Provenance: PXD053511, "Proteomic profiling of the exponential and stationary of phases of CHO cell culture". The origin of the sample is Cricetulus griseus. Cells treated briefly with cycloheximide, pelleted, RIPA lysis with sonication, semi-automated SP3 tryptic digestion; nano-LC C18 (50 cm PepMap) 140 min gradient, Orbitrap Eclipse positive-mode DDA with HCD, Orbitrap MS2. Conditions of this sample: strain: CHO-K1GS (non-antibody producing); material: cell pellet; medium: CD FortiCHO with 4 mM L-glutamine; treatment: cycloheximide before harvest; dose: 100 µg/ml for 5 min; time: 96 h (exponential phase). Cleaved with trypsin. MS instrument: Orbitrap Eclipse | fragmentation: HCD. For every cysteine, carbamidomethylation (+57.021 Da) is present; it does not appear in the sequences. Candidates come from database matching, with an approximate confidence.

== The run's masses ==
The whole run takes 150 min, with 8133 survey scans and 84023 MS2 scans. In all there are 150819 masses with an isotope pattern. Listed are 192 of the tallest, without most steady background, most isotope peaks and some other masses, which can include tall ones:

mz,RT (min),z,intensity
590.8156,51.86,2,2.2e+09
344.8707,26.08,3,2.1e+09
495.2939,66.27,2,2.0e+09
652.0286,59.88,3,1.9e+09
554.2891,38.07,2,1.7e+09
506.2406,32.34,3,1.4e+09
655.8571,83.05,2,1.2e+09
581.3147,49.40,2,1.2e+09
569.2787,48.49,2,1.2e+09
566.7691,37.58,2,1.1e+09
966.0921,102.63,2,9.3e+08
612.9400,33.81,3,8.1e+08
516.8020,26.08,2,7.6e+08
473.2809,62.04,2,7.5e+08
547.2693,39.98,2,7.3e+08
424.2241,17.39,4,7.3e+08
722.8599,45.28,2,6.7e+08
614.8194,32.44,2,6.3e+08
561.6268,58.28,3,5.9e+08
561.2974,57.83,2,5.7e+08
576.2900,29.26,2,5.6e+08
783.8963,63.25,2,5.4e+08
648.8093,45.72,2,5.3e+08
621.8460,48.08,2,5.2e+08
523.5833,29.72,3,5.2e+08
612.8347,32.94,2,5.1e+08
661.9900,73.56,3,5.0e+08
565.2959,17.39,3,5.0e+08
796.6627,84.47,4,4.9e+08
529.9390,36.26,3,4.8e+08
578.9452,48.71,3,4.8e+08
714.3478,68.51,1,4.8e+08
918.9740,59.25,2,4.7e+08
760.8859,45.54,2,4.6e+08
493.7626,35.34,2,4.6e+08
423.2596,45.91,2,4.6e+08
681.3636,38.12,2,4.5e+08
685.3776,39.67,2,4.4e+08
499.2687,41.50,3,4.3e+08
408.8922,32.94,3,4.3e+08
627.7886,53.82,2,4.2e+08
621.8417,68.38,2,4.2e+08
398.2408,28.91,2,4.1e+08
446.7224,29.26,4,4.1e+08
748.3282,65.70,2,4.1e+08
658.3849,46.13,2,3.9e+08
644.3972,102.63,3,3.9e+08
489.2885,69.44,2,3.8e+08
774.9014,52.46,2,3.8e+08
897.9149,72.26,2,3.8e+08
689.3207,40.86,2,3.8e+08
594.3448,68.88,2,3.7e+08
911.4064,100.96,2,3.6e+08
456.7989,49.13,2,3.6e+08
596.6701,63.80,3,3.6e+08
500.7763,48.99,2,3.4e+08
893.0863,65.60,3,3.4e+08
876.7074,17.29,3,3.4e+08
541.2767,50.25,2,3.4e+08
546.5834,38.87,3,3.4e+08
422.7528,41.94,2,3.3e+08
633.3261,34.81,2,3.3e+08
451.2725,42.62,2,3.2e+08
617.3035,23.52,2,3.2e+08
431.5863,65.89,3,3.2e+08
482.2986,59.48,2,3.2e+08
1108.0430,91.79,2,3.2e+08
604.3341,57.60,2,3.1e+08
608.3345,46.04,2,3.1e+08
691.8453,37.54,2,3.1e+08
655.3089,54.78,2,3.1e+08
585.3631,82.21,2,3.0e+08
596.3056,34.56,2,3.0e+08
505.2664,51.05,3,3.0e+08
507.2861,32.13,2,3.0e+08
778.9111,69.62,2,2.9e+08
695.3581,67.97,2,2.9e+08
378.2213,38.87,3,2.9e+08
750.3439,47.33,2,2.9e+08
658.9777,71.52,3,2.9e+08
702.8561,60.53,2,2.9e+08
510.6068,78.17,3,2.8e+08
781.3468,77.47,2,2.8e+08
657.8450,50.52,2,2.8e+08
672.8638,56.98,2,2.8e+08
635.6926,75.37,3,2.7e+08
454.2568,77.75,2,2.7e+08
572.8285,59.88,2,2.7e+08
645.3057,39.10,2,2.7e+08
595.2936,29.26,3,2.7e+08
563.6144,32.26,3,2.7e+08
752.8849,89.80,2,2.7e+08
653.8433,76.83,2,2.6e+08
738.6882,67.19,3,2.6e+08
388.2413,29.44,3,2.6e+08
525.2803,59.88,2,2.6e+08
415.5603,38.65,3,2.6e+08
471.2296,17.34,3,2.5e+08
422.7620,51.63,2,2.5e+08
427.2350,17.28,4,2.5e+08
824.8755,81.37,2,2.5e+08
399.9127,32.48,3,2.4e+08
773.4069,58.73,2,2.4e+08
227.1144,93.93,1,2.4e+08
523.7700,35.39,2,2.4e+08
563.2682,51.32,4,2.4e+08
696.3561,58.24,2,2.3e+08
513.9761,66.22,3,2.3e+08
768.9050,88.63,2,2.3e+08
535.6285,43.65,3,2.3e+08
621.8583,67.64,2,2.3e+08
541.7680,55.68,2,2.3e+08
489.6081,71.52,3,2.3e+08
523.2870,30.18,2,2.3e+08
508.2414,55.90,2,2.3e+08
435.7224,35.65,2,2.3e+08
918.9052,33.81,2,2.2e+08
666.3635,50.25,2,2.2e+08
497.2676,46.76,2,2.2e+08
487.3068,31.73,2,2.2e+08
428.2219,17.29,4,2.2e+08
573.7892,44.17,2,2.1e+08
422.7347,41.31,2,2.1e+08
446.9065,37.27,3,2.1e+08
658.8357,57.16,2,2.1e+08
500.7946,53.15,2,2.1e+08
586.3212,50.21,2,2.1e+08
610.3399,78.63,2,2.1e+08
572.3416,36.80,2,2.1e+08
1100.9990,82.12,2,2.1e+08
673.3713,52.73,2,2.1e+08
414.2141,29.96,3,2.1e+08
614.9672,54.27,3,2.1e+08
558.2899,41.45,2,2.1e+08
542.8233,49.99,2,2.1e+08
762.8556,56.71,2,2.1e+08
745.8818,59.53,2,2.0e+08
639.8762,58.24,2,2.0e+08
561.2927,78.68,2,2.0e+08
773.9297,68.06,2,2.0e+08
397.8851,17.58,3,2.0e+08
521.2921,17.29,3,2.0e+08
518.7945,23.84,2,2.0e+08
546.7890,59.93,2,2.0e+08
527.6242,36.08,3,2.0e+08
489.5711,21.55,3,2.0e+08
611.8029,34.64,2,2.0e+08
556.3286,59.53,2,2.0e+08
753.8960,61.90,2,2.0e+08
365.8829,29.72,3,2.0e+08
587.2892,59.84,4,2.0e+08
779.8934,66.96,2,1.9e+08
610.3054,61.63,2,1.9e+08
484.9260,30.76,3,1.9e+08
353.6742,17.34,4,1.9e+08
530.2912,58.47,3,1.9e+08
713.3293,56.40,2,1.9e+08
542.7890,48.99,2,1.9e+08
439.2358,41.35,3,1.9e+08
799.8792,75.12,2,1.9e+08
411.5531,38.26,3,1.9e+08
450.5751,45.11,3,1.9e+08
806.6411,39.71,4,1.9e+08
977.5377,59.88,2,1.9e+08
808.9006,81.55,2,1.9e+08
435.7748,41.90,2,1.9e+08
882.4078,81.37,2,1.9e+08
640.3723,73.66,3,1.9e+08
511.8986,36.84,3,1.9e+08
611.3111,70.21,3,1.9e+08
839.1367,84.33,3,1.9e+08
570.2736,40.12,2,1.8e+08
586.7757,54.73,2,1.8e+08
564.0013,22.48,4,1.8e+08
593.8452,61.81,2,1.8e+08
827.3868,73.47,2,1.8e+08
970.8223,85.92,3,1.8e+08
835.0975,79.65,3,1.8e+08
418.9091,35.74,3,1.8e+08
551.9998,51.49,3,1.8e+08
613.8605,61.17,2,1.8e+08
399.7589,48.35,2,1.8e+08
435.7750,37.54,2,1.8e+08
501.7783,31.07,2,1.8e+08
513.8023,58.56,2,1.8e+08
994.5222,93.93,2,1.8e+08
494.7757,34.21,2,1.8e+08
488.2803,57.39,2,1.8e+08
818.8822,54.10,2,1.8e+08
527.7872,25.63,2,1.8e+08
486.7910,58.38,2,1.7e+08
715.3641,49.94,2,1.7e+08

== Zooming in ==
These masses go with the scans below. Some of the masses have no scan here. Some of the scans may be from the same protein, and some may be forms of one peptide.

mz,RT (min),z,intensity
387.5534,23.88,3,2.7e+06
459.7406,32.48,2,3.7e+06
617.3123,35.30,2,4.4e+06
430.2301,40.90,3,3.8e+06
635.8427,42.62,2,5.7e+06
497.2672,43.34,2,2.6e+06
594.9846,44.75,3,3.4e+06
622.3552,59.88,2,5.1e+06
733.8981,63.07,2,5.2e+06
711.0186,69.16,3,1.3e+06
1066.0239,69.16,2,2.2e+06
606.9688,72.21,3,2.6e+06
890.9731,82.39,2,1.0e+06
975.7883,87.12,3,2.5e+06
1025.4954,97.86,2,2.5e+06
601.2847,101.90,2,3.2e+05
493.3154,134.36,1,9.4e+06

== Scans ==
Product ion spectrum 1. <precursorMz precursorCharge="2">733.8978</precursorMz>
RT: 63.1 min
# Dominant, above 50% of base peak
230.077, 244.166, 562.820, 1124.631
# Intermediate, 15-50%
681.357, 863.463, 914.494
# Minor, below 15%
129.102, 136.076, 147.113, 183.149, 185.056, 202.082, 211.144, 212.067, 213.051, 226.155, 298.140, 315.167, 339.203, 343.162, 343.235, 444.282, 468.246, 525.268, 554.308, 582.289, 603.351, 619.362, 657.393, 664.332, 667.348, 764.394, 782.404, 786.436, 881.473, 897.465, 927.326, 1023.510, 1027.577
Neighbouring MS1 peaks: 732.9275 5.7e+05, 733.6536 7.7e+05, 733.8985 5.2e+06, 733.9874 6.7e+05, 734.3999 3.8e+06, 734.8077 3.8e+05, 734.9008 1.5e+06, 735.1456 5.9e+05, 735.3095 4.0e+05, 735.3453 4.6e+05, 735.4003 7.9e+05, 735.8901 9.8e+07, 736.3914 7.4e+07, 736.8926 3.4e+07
First choice: DNLPLQENVTVPK, almost certain
Ion assignments: 147.113 -> y1 | 244.166 -> y2 | 343.235 -> y3 | 444.282 -> y4 | 657.393 -> y6 | 786.436 -> y7 | 914.494 -> y8 | 1027.577 -> y9 | 1124.631 -> y10 | 562.820 -> y10++ | 619.362 -> y11++ | 230.077 -> b2 | 343.162 -> b3 | 681.357 -> b6 | 1023.510 -> b9 | 129.102 -> y1-H2O | 226.155 -> y2-H2O | 897.465 -> y8-NH3 | 554.308 -> y10-NH3++ | 212.067 -> b2-H2O | 213.051 -> b2-NH3 | 664.332 -> b6-NH3 | 202.082 -> a2 | 315.167 -> a3 | 183.149 -> int LP-CO | 211.144 -> int LP | 339.203 -> int PLQ | 468.246 -> int PLQE | 582.289 -> int PLQEN

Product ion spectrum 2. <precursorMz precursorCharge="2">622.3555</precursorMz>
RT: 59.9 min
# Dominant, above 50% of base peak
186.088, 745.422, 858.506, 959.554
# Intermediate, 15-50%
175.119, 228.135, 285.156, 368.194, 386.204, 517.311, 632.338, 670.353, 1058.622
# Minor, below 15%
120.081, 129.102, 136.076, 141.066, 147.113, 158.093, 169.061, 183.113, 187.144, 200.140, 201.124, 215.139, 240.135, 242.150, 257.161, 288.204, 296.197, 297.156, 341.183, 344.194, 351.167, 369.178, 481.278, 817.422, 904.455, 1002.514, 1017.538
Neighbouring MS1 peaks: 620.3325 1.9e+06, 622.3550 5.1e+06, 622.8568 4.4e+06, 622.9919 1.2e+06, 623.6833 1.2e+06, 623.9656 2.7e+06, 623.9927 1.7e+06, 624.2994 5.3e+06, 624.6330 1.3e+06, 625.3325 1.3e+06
First choice: ANVTILDTQIR, almost certain
Ion assignments: 175.119 -> y1 | 288.204 -> y2 | 517.311 -> y4 | 632.338 -> y5 | 745.422 -> y6 | 858.506 -> y7 | 959.554 -> y8 | 1058.622 -> y9 | 186.088 -> b2 | 285.156 -> b3 | 386.204 -> b4 | 169.061 -> b2-NH3 | 368.194 -> b4-H2O | 369.178 -> b4-NH3 | 481.278 -> b5-H2O | 158.093 -> a2 | 257.161 -> a3 | 183.113 -> int VT-H2O | 187.144 -> int TI-CO | 201.124 -> int VT | 215.139 -> int TI | 242.150 -> int QI

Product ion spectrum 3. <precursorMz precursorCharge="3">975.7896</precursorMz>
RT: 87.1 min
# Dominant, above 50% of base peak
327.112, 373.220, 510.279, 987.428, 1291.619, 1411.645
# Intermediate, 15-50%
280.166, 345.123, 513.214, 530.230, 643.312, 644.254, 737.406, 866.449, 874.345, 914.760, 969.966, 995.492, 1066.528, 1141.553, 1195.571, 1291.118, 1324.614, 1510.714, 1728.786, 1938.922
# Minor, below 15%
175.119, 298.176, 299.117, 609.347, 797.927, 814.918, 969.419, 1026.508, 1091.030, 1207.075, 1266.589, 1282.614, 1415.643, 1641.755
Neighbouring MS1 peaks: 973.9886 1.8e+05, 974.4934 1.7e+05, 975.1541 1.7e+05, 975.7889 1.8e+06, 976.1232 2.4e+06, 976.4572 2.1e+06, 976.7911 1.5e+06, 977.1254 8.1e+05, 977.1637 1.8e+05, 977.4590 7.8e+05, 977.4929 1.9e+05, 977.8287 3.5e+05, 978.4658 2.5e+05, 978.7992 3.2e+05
First choice: PSCPAMTELPLSMVSEEAEEQVHPTR, almost certain
Ion assignments: 175.119 -> y1 | 373.220 -> y3 | 510.279 -> y4 | 609.347 -> y5 | 737.406 -> y6 | 866.449 -> y7 | 995.492 -> y8 | 1066.528 -> y9 | 1195.571 -> y10 | 1324.614 -> y11 | 1411.645 -> y12 | 1510.714 -> y13 | 1641.755 -> y14 | 1728.786 -> y15 | 1938.922 -> y17 | 969.966 -> y17++ | 1026.508 -> y18++ | 1091.030 -> y19++ | 1141.553 -> y20++ | 1207.075 -> y21++ | 1291.118 -> y23++ | 345.123 -> b3 | 513.214 -> b5 | 644.254 -> b6 | 874.345 -> b8 | 987.428 -> b9 | 1415.643 -> b13 | 1282.614 -> y23-NH3++ | 327.112 -> b3-H2O | 969.419 -> b9-H2O | 1266.589 -> b12-H2O | 280.166 -> int PLS-H2O | 298.176 -> int PLS | 530.230 -> int PAMTE | 643.312 -> int PAMTEL | 1291.619 -> y23++ isotope

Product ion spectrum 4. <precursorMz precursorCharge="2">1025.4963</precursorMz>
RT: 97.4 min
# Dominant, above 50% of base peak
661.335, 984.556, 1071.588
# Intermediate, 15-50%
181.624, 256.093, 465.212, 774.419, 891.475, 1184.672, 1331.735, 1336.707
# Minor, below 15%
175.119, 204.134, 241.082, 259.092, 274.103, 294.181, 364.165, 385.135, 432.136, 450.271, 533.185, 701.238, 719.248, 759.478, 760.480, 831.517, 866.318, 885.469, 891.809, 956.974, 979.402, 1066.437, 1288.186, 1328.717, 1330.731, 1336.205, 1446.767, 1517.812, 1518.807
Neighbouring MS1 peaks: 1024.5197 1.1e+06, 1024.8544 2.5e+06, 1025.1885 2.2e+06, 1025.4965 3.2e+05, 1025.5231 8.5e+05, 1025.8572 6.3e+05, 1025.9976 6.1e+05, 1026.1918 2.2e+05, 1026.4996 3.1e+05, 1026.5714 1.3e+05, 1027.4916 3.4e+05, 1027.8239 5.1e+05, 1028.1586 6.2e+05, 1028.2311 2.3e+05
First choice: SNDDTADFLSPILPVTCGK, almost certain
Ion assignments: 204.134 -> y2 | 364.165 -> y3 | 465.212 -> y4 | 661.335 -> y6 | 774.419 -> y7 | 984.556 -> y9 | 1071.588 -> y10 | 1184.672 -> y11 | 1331.735 -> y12 | 1446.767 -> y13 | 1517.812 -> y14 | 432.136 -> b4 | 533.185 -> b5 | 719.248 -> b7 | 866.318 -> b8 | 979.402 -> b9 | 1066.437 -> b10 | 701.238 -> b7-H2O | 1518.807 -> y14 isotope
Looks chimeric with: GSEEPPVFLEIHYTGSPNASEAPLVFVGK, charge 3, m/z 1024.52; its peaks: 274.103 -> b3 | 450.271 -> y4 | 759.478 -> y7 | 1328.717 -> y13

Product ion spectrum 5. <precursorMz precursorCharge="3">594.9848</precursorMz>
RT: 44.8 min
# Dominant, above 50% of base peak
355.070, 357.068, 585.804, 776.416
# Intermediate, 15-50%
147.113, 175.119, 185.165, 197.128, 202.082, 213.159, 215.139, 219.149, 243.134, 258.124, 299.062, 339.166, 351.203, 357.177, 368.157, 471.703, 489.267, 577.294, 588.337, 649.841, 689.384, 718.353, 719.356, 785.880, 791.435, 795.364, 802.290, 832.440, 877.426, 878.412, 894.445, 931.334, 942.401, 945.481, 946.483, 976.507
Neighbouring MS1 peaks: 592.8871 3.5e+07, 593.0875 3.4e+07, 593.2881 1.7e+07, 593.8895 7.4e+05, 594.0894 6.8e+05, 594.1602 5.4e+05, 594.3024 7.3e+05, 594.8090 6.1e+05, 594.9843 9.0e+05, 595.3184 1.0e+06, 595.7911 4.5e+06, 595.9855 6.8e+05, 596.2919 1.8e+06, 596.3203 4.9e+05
First choice: SNGLIHSANISTVNVEK, almost certain
Ion assignments: 147.113 -> y1 | 489.267 -> y4 | 588.337 -> y5 | 689.384 -> y6 | 776.416 -> y7 | 649.841 -> y12++ | 791.435 -> y15++ | 202.082 -> b2 | 894.445 -> b9 | 877.426 -> b9-NH3

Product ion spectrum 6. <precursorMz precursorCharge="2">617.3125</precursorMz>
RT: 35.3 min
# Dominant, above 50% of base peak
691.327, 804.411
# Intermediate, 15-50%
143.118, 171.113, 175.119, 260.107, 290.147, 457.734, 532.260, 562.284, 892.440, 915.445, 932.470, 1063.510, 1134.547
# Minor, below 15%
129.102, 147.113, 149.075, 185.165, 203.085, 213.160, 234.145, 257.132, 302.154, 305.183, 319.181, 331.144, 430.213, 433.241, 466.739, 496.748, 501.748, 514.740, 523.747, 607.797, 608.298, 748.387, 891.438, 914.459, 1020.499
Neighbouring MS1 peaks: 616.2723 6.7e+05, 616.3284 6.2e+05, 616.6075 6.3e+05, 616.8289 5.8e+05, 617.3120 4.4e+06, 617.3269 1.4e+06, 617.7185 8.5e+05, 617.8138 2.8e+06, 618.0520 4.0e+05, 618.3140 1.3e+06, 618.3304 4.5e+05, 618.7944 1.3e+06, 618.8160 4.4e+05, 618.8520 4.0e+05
First choice: VAMQLEEQASK, almost certain
Ion assignments: 147.113 -> y1 | 234.145 -> y2 | 305.183 -> y3 | 433.241 -> y4 | 562.284 -> y5 | 691.327 -> y6 | 804.411 -> y7 | 932.470 -> y8 | 466.739 -> y8++ | 1063.510 -> y9 | 532.260 -> y9++ | 1134.547 -> y10 | 171.113 -> b2 | 302.154 -> b3 | 430.213 -> b4 | 129.102 -> y1-H2O | 914.459 -> y8-H2O | 915.445 -> y8-NH3 | 457.734 -> y8-H2O++ | 523.747 -> y9-NH3++ | 143.118 -> a2 | 203.085 -> int AM | 260.107 -> int MQ | 331.144 -> int AMQ

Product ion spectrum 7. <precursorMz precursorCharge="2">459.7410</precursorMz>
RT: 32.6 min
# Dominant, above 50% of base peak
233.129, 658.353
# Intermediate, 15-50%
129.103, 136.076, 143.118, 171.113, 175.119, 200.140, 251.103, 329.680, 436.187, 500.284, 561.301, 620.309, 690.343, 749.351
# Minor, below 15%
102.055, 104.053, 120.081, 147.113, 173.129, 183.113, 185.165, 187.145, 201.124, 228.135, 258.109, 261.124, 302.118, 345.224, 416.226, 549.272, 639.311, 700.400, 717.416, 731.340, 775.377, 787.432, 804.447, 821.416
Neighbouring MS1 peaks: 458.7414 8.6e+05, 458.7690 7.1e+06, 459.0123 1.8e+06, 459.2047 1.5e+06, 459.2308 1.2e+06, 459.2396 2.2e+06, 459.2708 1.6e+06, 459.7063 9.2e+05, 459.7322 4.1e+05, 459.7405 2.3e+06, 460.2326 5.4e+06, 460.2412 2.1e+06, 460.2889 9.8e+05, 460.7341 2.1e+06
First choice: MSTVPEVR, highly likely
Ion assignments: 175.119 -> y1 | 500.284 -> y4 | 700.400 -> y6 | 787.432 -> y7 | 302.118 -> b3-H2O | 102.055 -> immonium E | 104.053 -> immonium M

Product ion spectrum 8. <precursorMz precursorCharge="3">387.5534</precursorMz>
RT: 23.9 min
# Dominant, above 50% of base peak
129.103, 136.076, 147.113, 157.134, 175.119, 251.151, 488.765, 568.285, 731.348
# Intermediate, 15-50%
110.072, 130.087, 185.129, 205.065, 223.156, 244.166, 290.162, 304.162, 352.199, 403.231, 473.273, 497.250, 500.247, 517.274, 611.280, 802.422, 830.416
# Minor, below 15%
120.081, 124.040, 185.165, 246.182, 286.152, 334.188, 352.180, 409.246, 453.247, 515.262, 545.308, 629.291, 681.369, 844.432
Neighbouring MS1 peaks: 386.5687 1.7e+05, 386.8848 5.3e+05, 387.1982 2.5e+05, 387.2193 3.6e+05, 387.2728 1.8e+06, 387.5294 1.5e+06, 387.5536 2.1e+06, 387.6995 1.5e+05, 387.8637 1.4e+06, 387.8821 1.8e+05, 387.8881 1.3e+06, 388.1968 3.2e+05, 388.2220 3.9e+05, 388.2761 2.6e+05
First choice: ALAQRPDYVK, almost certain
Ion assignments: 147.113 -> y1 | 246.182 -> y2 | 409.246 -> y3 | 453.247 -> y7++ | 488.765 -> y8++ | 545.308 -> y9++ | 185.129 -> b2 | 129.103 -> y1-H2O | 130.087 -> y1-NH3 | 157.134 -> a2 | 497.250 -> int QRPD | 136.076 -> immonium Y
Looks chimeric with: HLTYENVER, charge 3, m/z 387.53; its peaks: 175.119 -> y1 | 251.151 -> b2 | 304.162 -> y2 | 352.199 -> b3 | 403.231 -> y3 | 515.262 -> b4 | 517.274 -> y4

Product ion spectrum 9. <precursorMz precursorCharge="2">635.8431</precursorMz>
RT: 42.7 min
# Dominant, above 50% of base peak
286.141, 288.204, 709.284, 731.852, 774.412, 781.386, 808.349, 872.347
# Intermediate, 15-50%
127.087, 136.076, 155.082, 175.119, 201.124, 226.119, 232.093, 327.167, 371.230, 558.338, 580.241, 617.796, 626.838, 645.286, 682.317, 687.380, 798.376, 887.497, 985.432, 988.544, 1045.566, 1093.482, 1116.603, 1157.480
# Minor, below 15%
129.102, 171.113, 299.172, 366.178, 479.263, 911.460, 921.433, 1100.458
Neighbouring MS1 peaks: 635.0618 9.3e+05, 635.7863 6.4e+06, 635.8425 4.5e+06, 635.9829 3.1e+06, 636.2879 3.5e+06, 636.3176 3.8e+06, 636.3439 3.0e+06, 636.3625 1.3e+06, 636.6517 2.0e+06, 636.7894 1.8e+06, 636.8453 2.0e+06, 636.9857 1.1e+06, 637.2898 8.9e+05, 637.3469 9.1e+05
First choice: GPAGTLSEAQLAR, almost certain
Ion assignments: 175.119 -> y1 | 558.338 -> y5 | 687.380 -> y6 | 774.412 -> y7 | 887.497 -> y8 | 988.544 -> y9 | 1045.566 -> y10 | 1116.603 -> y11 | 155.082 -> b2 | 226.119 -> b3 | 366.178 -> b5-H2O | 479.263 -> b6-H2O | 127.087 -> a2 | 626.838 -> precursor-H2O++ | 327.167 -> int PAGT
Looks chimeric with: LGDLYEEEM[Oxidation]R, charge 2, m/z 635.79; its peaks: 171.113 -> b2 | 286.141 -> b3 | 580.241 -> y4 | 709.284 -> y5 | 872.347 -> y6 | 985.432 -> y7 | 1100.458 -> y8 | 1157.480 -> y9

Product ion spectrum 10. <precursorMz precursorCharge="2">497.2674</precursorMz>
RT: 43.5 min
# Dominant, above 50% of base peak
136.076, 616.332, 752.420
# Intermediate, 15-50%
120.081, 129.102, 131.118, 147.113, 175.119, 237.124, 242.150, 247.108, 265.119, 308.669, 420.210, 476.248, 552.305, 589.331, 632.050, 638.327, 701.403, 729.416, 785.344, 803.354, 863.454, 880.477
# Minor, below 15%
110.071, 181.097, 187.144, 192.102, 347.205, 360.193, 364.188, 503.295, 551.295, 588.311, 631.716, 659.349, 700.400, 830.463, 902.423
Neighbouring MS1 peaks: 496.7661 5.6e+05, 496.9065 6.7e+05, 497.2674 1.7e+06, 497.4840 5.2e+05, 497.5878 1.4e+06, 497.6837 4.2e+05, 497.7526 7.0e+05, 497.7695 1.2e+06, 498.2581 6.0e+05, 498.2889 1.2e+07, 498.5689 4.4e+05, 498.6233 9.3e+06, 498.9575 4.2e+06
First choice: YTLPVTDGK, almost certain
Ion assignments: 147.113 -> y1 | 420.210 -> y4 | 616.332 -> y6 | 308.669 -> y6++ | 729.416 -> y7 | 830.463 -> y8 | 265.119 -> b2 | 129.102 -> y1-H2O | 247.108 -> b2-H2O | 360.193 -> b3-H2O | 237.124 -> a2 | 136.076 -> immonium Y

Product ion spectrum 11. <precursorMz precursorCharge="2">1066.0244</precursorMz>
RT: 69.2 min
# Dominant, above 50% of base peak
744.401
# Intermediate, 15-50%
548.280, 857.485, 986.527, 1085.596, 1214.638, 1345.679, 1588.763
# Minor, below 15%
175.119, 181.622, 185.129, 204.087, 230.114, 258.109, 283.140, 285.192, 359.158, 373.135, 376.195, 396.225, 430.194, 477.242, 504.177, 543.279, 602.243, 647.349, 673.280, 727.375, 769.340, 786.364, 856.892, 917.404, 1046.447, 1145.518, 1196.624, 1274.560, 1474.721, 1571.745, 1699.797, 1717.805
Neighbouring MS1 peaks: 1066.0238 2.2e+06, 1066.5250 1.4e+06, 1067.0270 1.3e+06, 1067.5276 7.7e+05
First choice: IATQENEMEVELPVATNSR, almost certain
Ion assignments: 175.119 -> y1 | 376.195 -> y3 | 477.242 -> y4 | 548.280 -> y5 | 647.349 -> y6 | 744.401 -> y7 | 857.485 -> y8 | 986.527 -> y9 | 1085.596 -> y10 | 1214.638 -> y11 | 1345.679 -> y12 | 1474.721 -> y13 | 1588.763 -> y14 | 1717.805 -> y15 | 185.129 -> b2 | 543.279 -> b5 | 786.364 -> b7 | 917.404 -> b8 | 1046.447 -> b9 | 1145.518 -> b10 | 1274.560 -> b11 | 727.375 -> y7-NH3 | 1196.624 -> y11-H2O | 1571.745 -> y14-NH3 | 1699.797 -> y15-H2O | 396.225 -> b4-H2O | 769.340 -> b7-NH3 | 230.114 -> int TQ | 258.109 -> int QE | 359.158 -> int TQE | 373.135 -> int ENE | 430.194 -> int ATQE | 504.177 -> int ENEM

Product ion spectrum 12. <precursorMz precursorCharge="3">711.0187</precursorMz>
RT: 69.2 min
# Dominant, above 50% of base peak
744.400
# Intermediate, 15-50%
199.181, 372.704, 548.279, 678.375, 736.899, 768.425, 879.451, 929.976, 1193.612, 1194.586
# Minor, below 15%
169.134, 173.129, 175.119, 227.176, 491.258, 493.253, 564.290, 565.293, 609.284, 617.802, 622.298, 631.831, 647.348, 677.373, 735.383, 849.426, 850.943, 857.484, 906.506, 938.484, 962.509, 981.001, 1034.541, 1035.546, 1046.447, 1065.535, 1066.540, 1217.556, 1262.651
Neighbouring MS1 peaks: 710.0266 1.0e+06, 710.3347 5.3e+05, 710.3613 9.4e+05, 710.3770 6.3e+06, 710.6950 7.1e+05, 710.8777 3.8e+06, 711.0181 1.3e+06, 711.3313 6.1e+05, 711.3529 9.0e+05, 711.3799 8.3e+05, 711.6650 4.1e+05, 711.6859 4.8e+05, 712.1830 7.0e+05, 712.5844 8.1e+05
The same neutral mass as scan 11, in a different charge state and at about the same time. Recurring here: scan 11's b9, y1, y5, y6, y7 and y8.
First choice: IATQENEMEVELPVATNSR, highly likely
Ion assignments: 175.119 -> y1 | 548.279 -> y5 | 647.348 -> y6 | 744.400 -> y7 | 372.704 -> y7++ | 857.484 -> y8 | 1046.447 -> b9

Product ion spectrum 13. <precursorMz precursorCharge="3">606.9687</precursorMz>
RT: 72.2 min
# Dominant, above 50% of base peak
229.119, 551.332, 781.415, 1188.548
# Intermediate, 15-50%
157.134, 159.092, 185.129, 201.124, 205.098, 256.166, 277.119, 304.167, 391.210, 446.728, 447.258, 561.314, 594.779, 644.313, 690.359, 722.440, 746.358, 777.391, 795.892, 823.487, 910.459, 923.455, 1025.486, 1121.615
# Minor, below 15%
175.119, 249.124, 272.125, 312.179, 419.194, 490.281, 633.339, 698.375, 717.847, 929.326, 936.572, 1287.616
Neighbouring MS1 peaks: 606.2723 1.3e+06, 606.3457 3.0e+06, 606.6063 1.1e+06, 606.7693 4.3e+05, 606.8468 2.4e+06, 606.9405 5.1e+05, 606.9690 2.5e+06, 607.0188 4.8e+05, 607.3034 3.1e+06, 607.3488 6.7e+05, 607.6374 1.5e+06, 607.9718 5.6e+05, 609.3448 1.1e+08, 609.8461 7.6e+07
First choice: IDVGFVYDEPGHAIMR, almost certain
Ion assignments: 175.119 -> y1 | 490.281 -> y4 | 781.415 -> y7 | 391.210 -> y7++ | 910.459 -> y8 | 1025.486 -> y9 | 1188.548 -> y10 | 594.779 -> y10++ | 1287.616 -> y11 | 644.313 -> y11++ | 717.847 -> y12++ | 746.358 -> y13++ | 795.892 -> y14++ | 229.119 -> b2 | 446.728 -> y8-H2O++ | 201.124 -> a2 | 157.134 -> int AI-CO | 185.129 -> int AI | 205.098 -> int GF | 272.125 -> int DVG | 304.167 -> int VGF | 419.194 -> int DVGF

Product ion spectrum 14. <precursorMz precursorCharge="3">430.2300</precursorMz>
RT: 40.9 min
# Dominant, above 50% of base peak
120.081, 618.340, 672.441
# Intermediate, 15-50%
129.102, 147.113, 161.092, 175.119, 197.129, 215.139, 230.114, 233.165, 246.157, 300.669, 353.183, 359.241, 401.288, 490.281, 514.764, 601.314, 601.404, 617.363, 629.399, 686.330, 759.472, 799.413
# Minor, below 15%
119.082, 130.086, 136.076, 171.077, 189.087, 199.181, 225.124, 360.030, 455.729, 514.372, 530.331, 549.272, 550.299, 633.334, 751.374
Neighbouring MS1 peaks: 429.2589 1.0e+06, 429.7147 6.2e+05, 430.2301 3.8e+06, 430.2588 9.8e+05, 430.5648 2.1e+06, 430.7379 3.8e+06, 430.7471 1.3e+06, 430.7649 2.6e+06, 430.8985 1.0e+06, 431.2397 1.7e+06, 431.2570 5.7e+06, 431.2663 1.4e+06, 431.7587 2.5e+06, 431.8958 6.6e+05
First choice: FLTQIHEAAMK, almost certain
Ion assignments: 147.113 -> y1 | 549.272 -> y5 | 686.330 -> y6 | 799.413 -> y7 | 514.764 -> y9++ | 129.102 -> y1-H2O | 130.086 -> y1-NH3 | 455.729 -> y8-NH3++ | 233.165 -> a2 | 120.081 -> immonium F
Looks chimeric with: TSASIILR, charge 2, m/z 430.76; its peaks: 175.119 -> y1 | 189.087 -> b2 | 401.288 -> y3 | 514.372 -> y4 | 601.404 -> y5 | 672.441 -> y6 | 759.472 -> y7

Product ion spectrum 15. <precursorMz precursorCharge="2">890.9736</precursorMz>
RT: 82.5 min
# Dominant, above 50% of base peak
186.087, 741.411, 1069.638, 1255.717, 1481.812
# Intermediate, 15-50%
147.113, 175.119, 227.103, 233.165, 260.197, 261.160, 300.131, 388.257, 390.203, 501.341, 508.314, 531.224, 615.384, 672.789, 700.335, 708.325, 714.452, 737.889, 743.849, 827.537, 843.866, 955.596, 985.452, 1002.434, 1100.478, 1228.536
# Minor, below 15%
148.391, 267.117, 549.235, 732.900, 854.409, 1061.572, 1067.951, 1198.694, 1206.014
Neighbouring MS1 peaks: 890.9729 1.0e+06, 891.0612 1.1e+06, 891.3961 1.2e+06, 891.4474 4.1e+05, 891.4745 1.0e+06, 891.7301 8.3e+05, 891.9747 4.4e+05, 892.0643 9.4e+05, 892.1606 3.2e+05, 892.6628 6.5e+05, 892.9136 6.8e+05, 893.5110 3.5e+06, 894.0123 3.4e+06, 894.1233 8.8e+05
First choice: NANPEWNQIVNLQIK, almost certain
Ion assignments: 147.113 -> y1 | 260.197 -> y2 | 388.257 -> y3 | 501.341 -> y4 | 615.384 -> y5 | 714.452 -> y6 | 827.537 -> y7 | 955.596 -> y8 | 1069.638 -> y9 | 1255.717 -> y10 | 1481.812 -> y12 | 741.411 -> y12++ | 186.087 -> b2 | 300.131 -> b3 | 732.900 -> y12-NH3++ | 227.103 -> int PE
Looks chimeric with: LFEFMHETHDGVQDMACDTFIK, charge 3, m/z 891.06; its peaks: 261.160 -> b2 | 390.203 -> b3 | 508.314 -> y4 | 854.409 -> y7 | 985.452 -> y8 | 1100.478 -> y9 | 1228.536 -> y10

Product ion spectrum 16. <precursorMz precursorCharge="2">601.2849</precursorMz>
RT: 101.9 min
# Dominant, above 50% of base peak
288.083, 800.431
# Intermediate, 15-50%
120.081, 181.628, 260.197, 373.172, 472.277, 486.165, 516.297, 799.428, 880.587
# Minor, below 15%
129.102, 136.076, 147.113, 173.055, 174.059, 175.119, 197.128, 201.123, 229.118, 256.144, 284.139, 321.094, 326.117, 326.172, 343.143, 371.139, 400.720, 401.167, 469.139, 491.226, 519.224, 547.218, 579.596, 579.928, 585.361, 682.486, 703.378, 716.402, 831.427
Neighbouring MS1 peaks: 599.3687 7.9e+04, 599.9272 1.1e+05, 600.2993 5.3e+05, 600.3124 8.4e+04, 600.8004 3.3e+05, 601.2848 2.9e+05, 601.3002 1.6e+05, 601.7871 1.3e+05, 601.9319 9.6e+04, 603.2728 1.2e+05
First choice: CN[Ammonia-loss]LDMIPDLK, more likely than not
Ion assignments: 147.113 -> y1 | 260.197 -> y2 | 472.277 -> y4 | 585.361 -> y5 | 716.402 -> y6 | 831.427 -> y7 | 371.139 -> b3 | 486.165 -> b4 | 129.102 -> y1-H2O | 469.139 -> b4-NH3 | 343.143 -> a3 | 326.172 -> int IPD

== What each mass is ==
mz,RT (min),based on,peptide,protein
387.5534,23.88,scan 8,ALAQRPDYVK,Anaphase-promoting complex subunit 7 (A0A061I5E3)
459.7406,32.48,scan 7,MSTVPEVR,KIF2C
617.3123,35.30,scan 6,VAMQLEEQASK,KIF2C
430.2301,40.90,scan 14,FLTQIHEAAMK,Myof
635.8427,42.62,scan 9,GPAGTLSEAQLAR,Myof
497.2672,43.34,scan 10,YTLPVTDGK,Myof
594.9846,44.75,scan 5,SNGLIHSANISTVNVEK,KIF2C
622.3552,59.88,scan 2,ANVTILDTQIR,Myof
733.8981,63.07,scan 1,DNLPLQENVTVPK,KIF2C
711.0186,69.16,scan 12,IATQENEMEVELPVATNSR,KIF2C
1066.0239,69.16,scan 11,IATQENEMEVELPVATNSR,KIF2C
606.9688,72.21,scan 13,IDVGFVYDEPGHAIMR,Myof
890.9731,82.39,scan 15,NANPEWNQIVNLQIK,Myof
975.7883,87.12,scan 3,PSCPAMTELPLSMVSEEAEEQVHPTR,KIF2C
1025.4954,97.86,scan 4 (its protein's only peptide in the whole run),SNDDTADFLSPILPVTCGK,Peptidyl-prolyl cis-trans isomerase A (A0A061IDC7) (rests on one peptide)
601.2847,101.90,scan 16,CN[Ammonia-loss]LDMIPDLK (uncertain),"Myof, if the peptide is right"
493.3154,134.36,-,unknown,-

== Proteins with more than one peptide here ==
- Scans 1, 3, 5, 6, 7, 11 and 12: 6 peptides of Kinesin-like protein KIF2C (KIF2C, P70096). These scans cover residues 19-35, 75-87, 111-137, 149-174 and 699-709 of its 718 residues.
- Scans 2, 9, 10, 13, 14 and 15: 6 peptides of Myoferlin (Myof, A0A9J7JD84). These scans cover residues 168-180, 282-297, 416-430, 704-723 and 729-739 of its 2080 residues. Scan 16 may belong here too.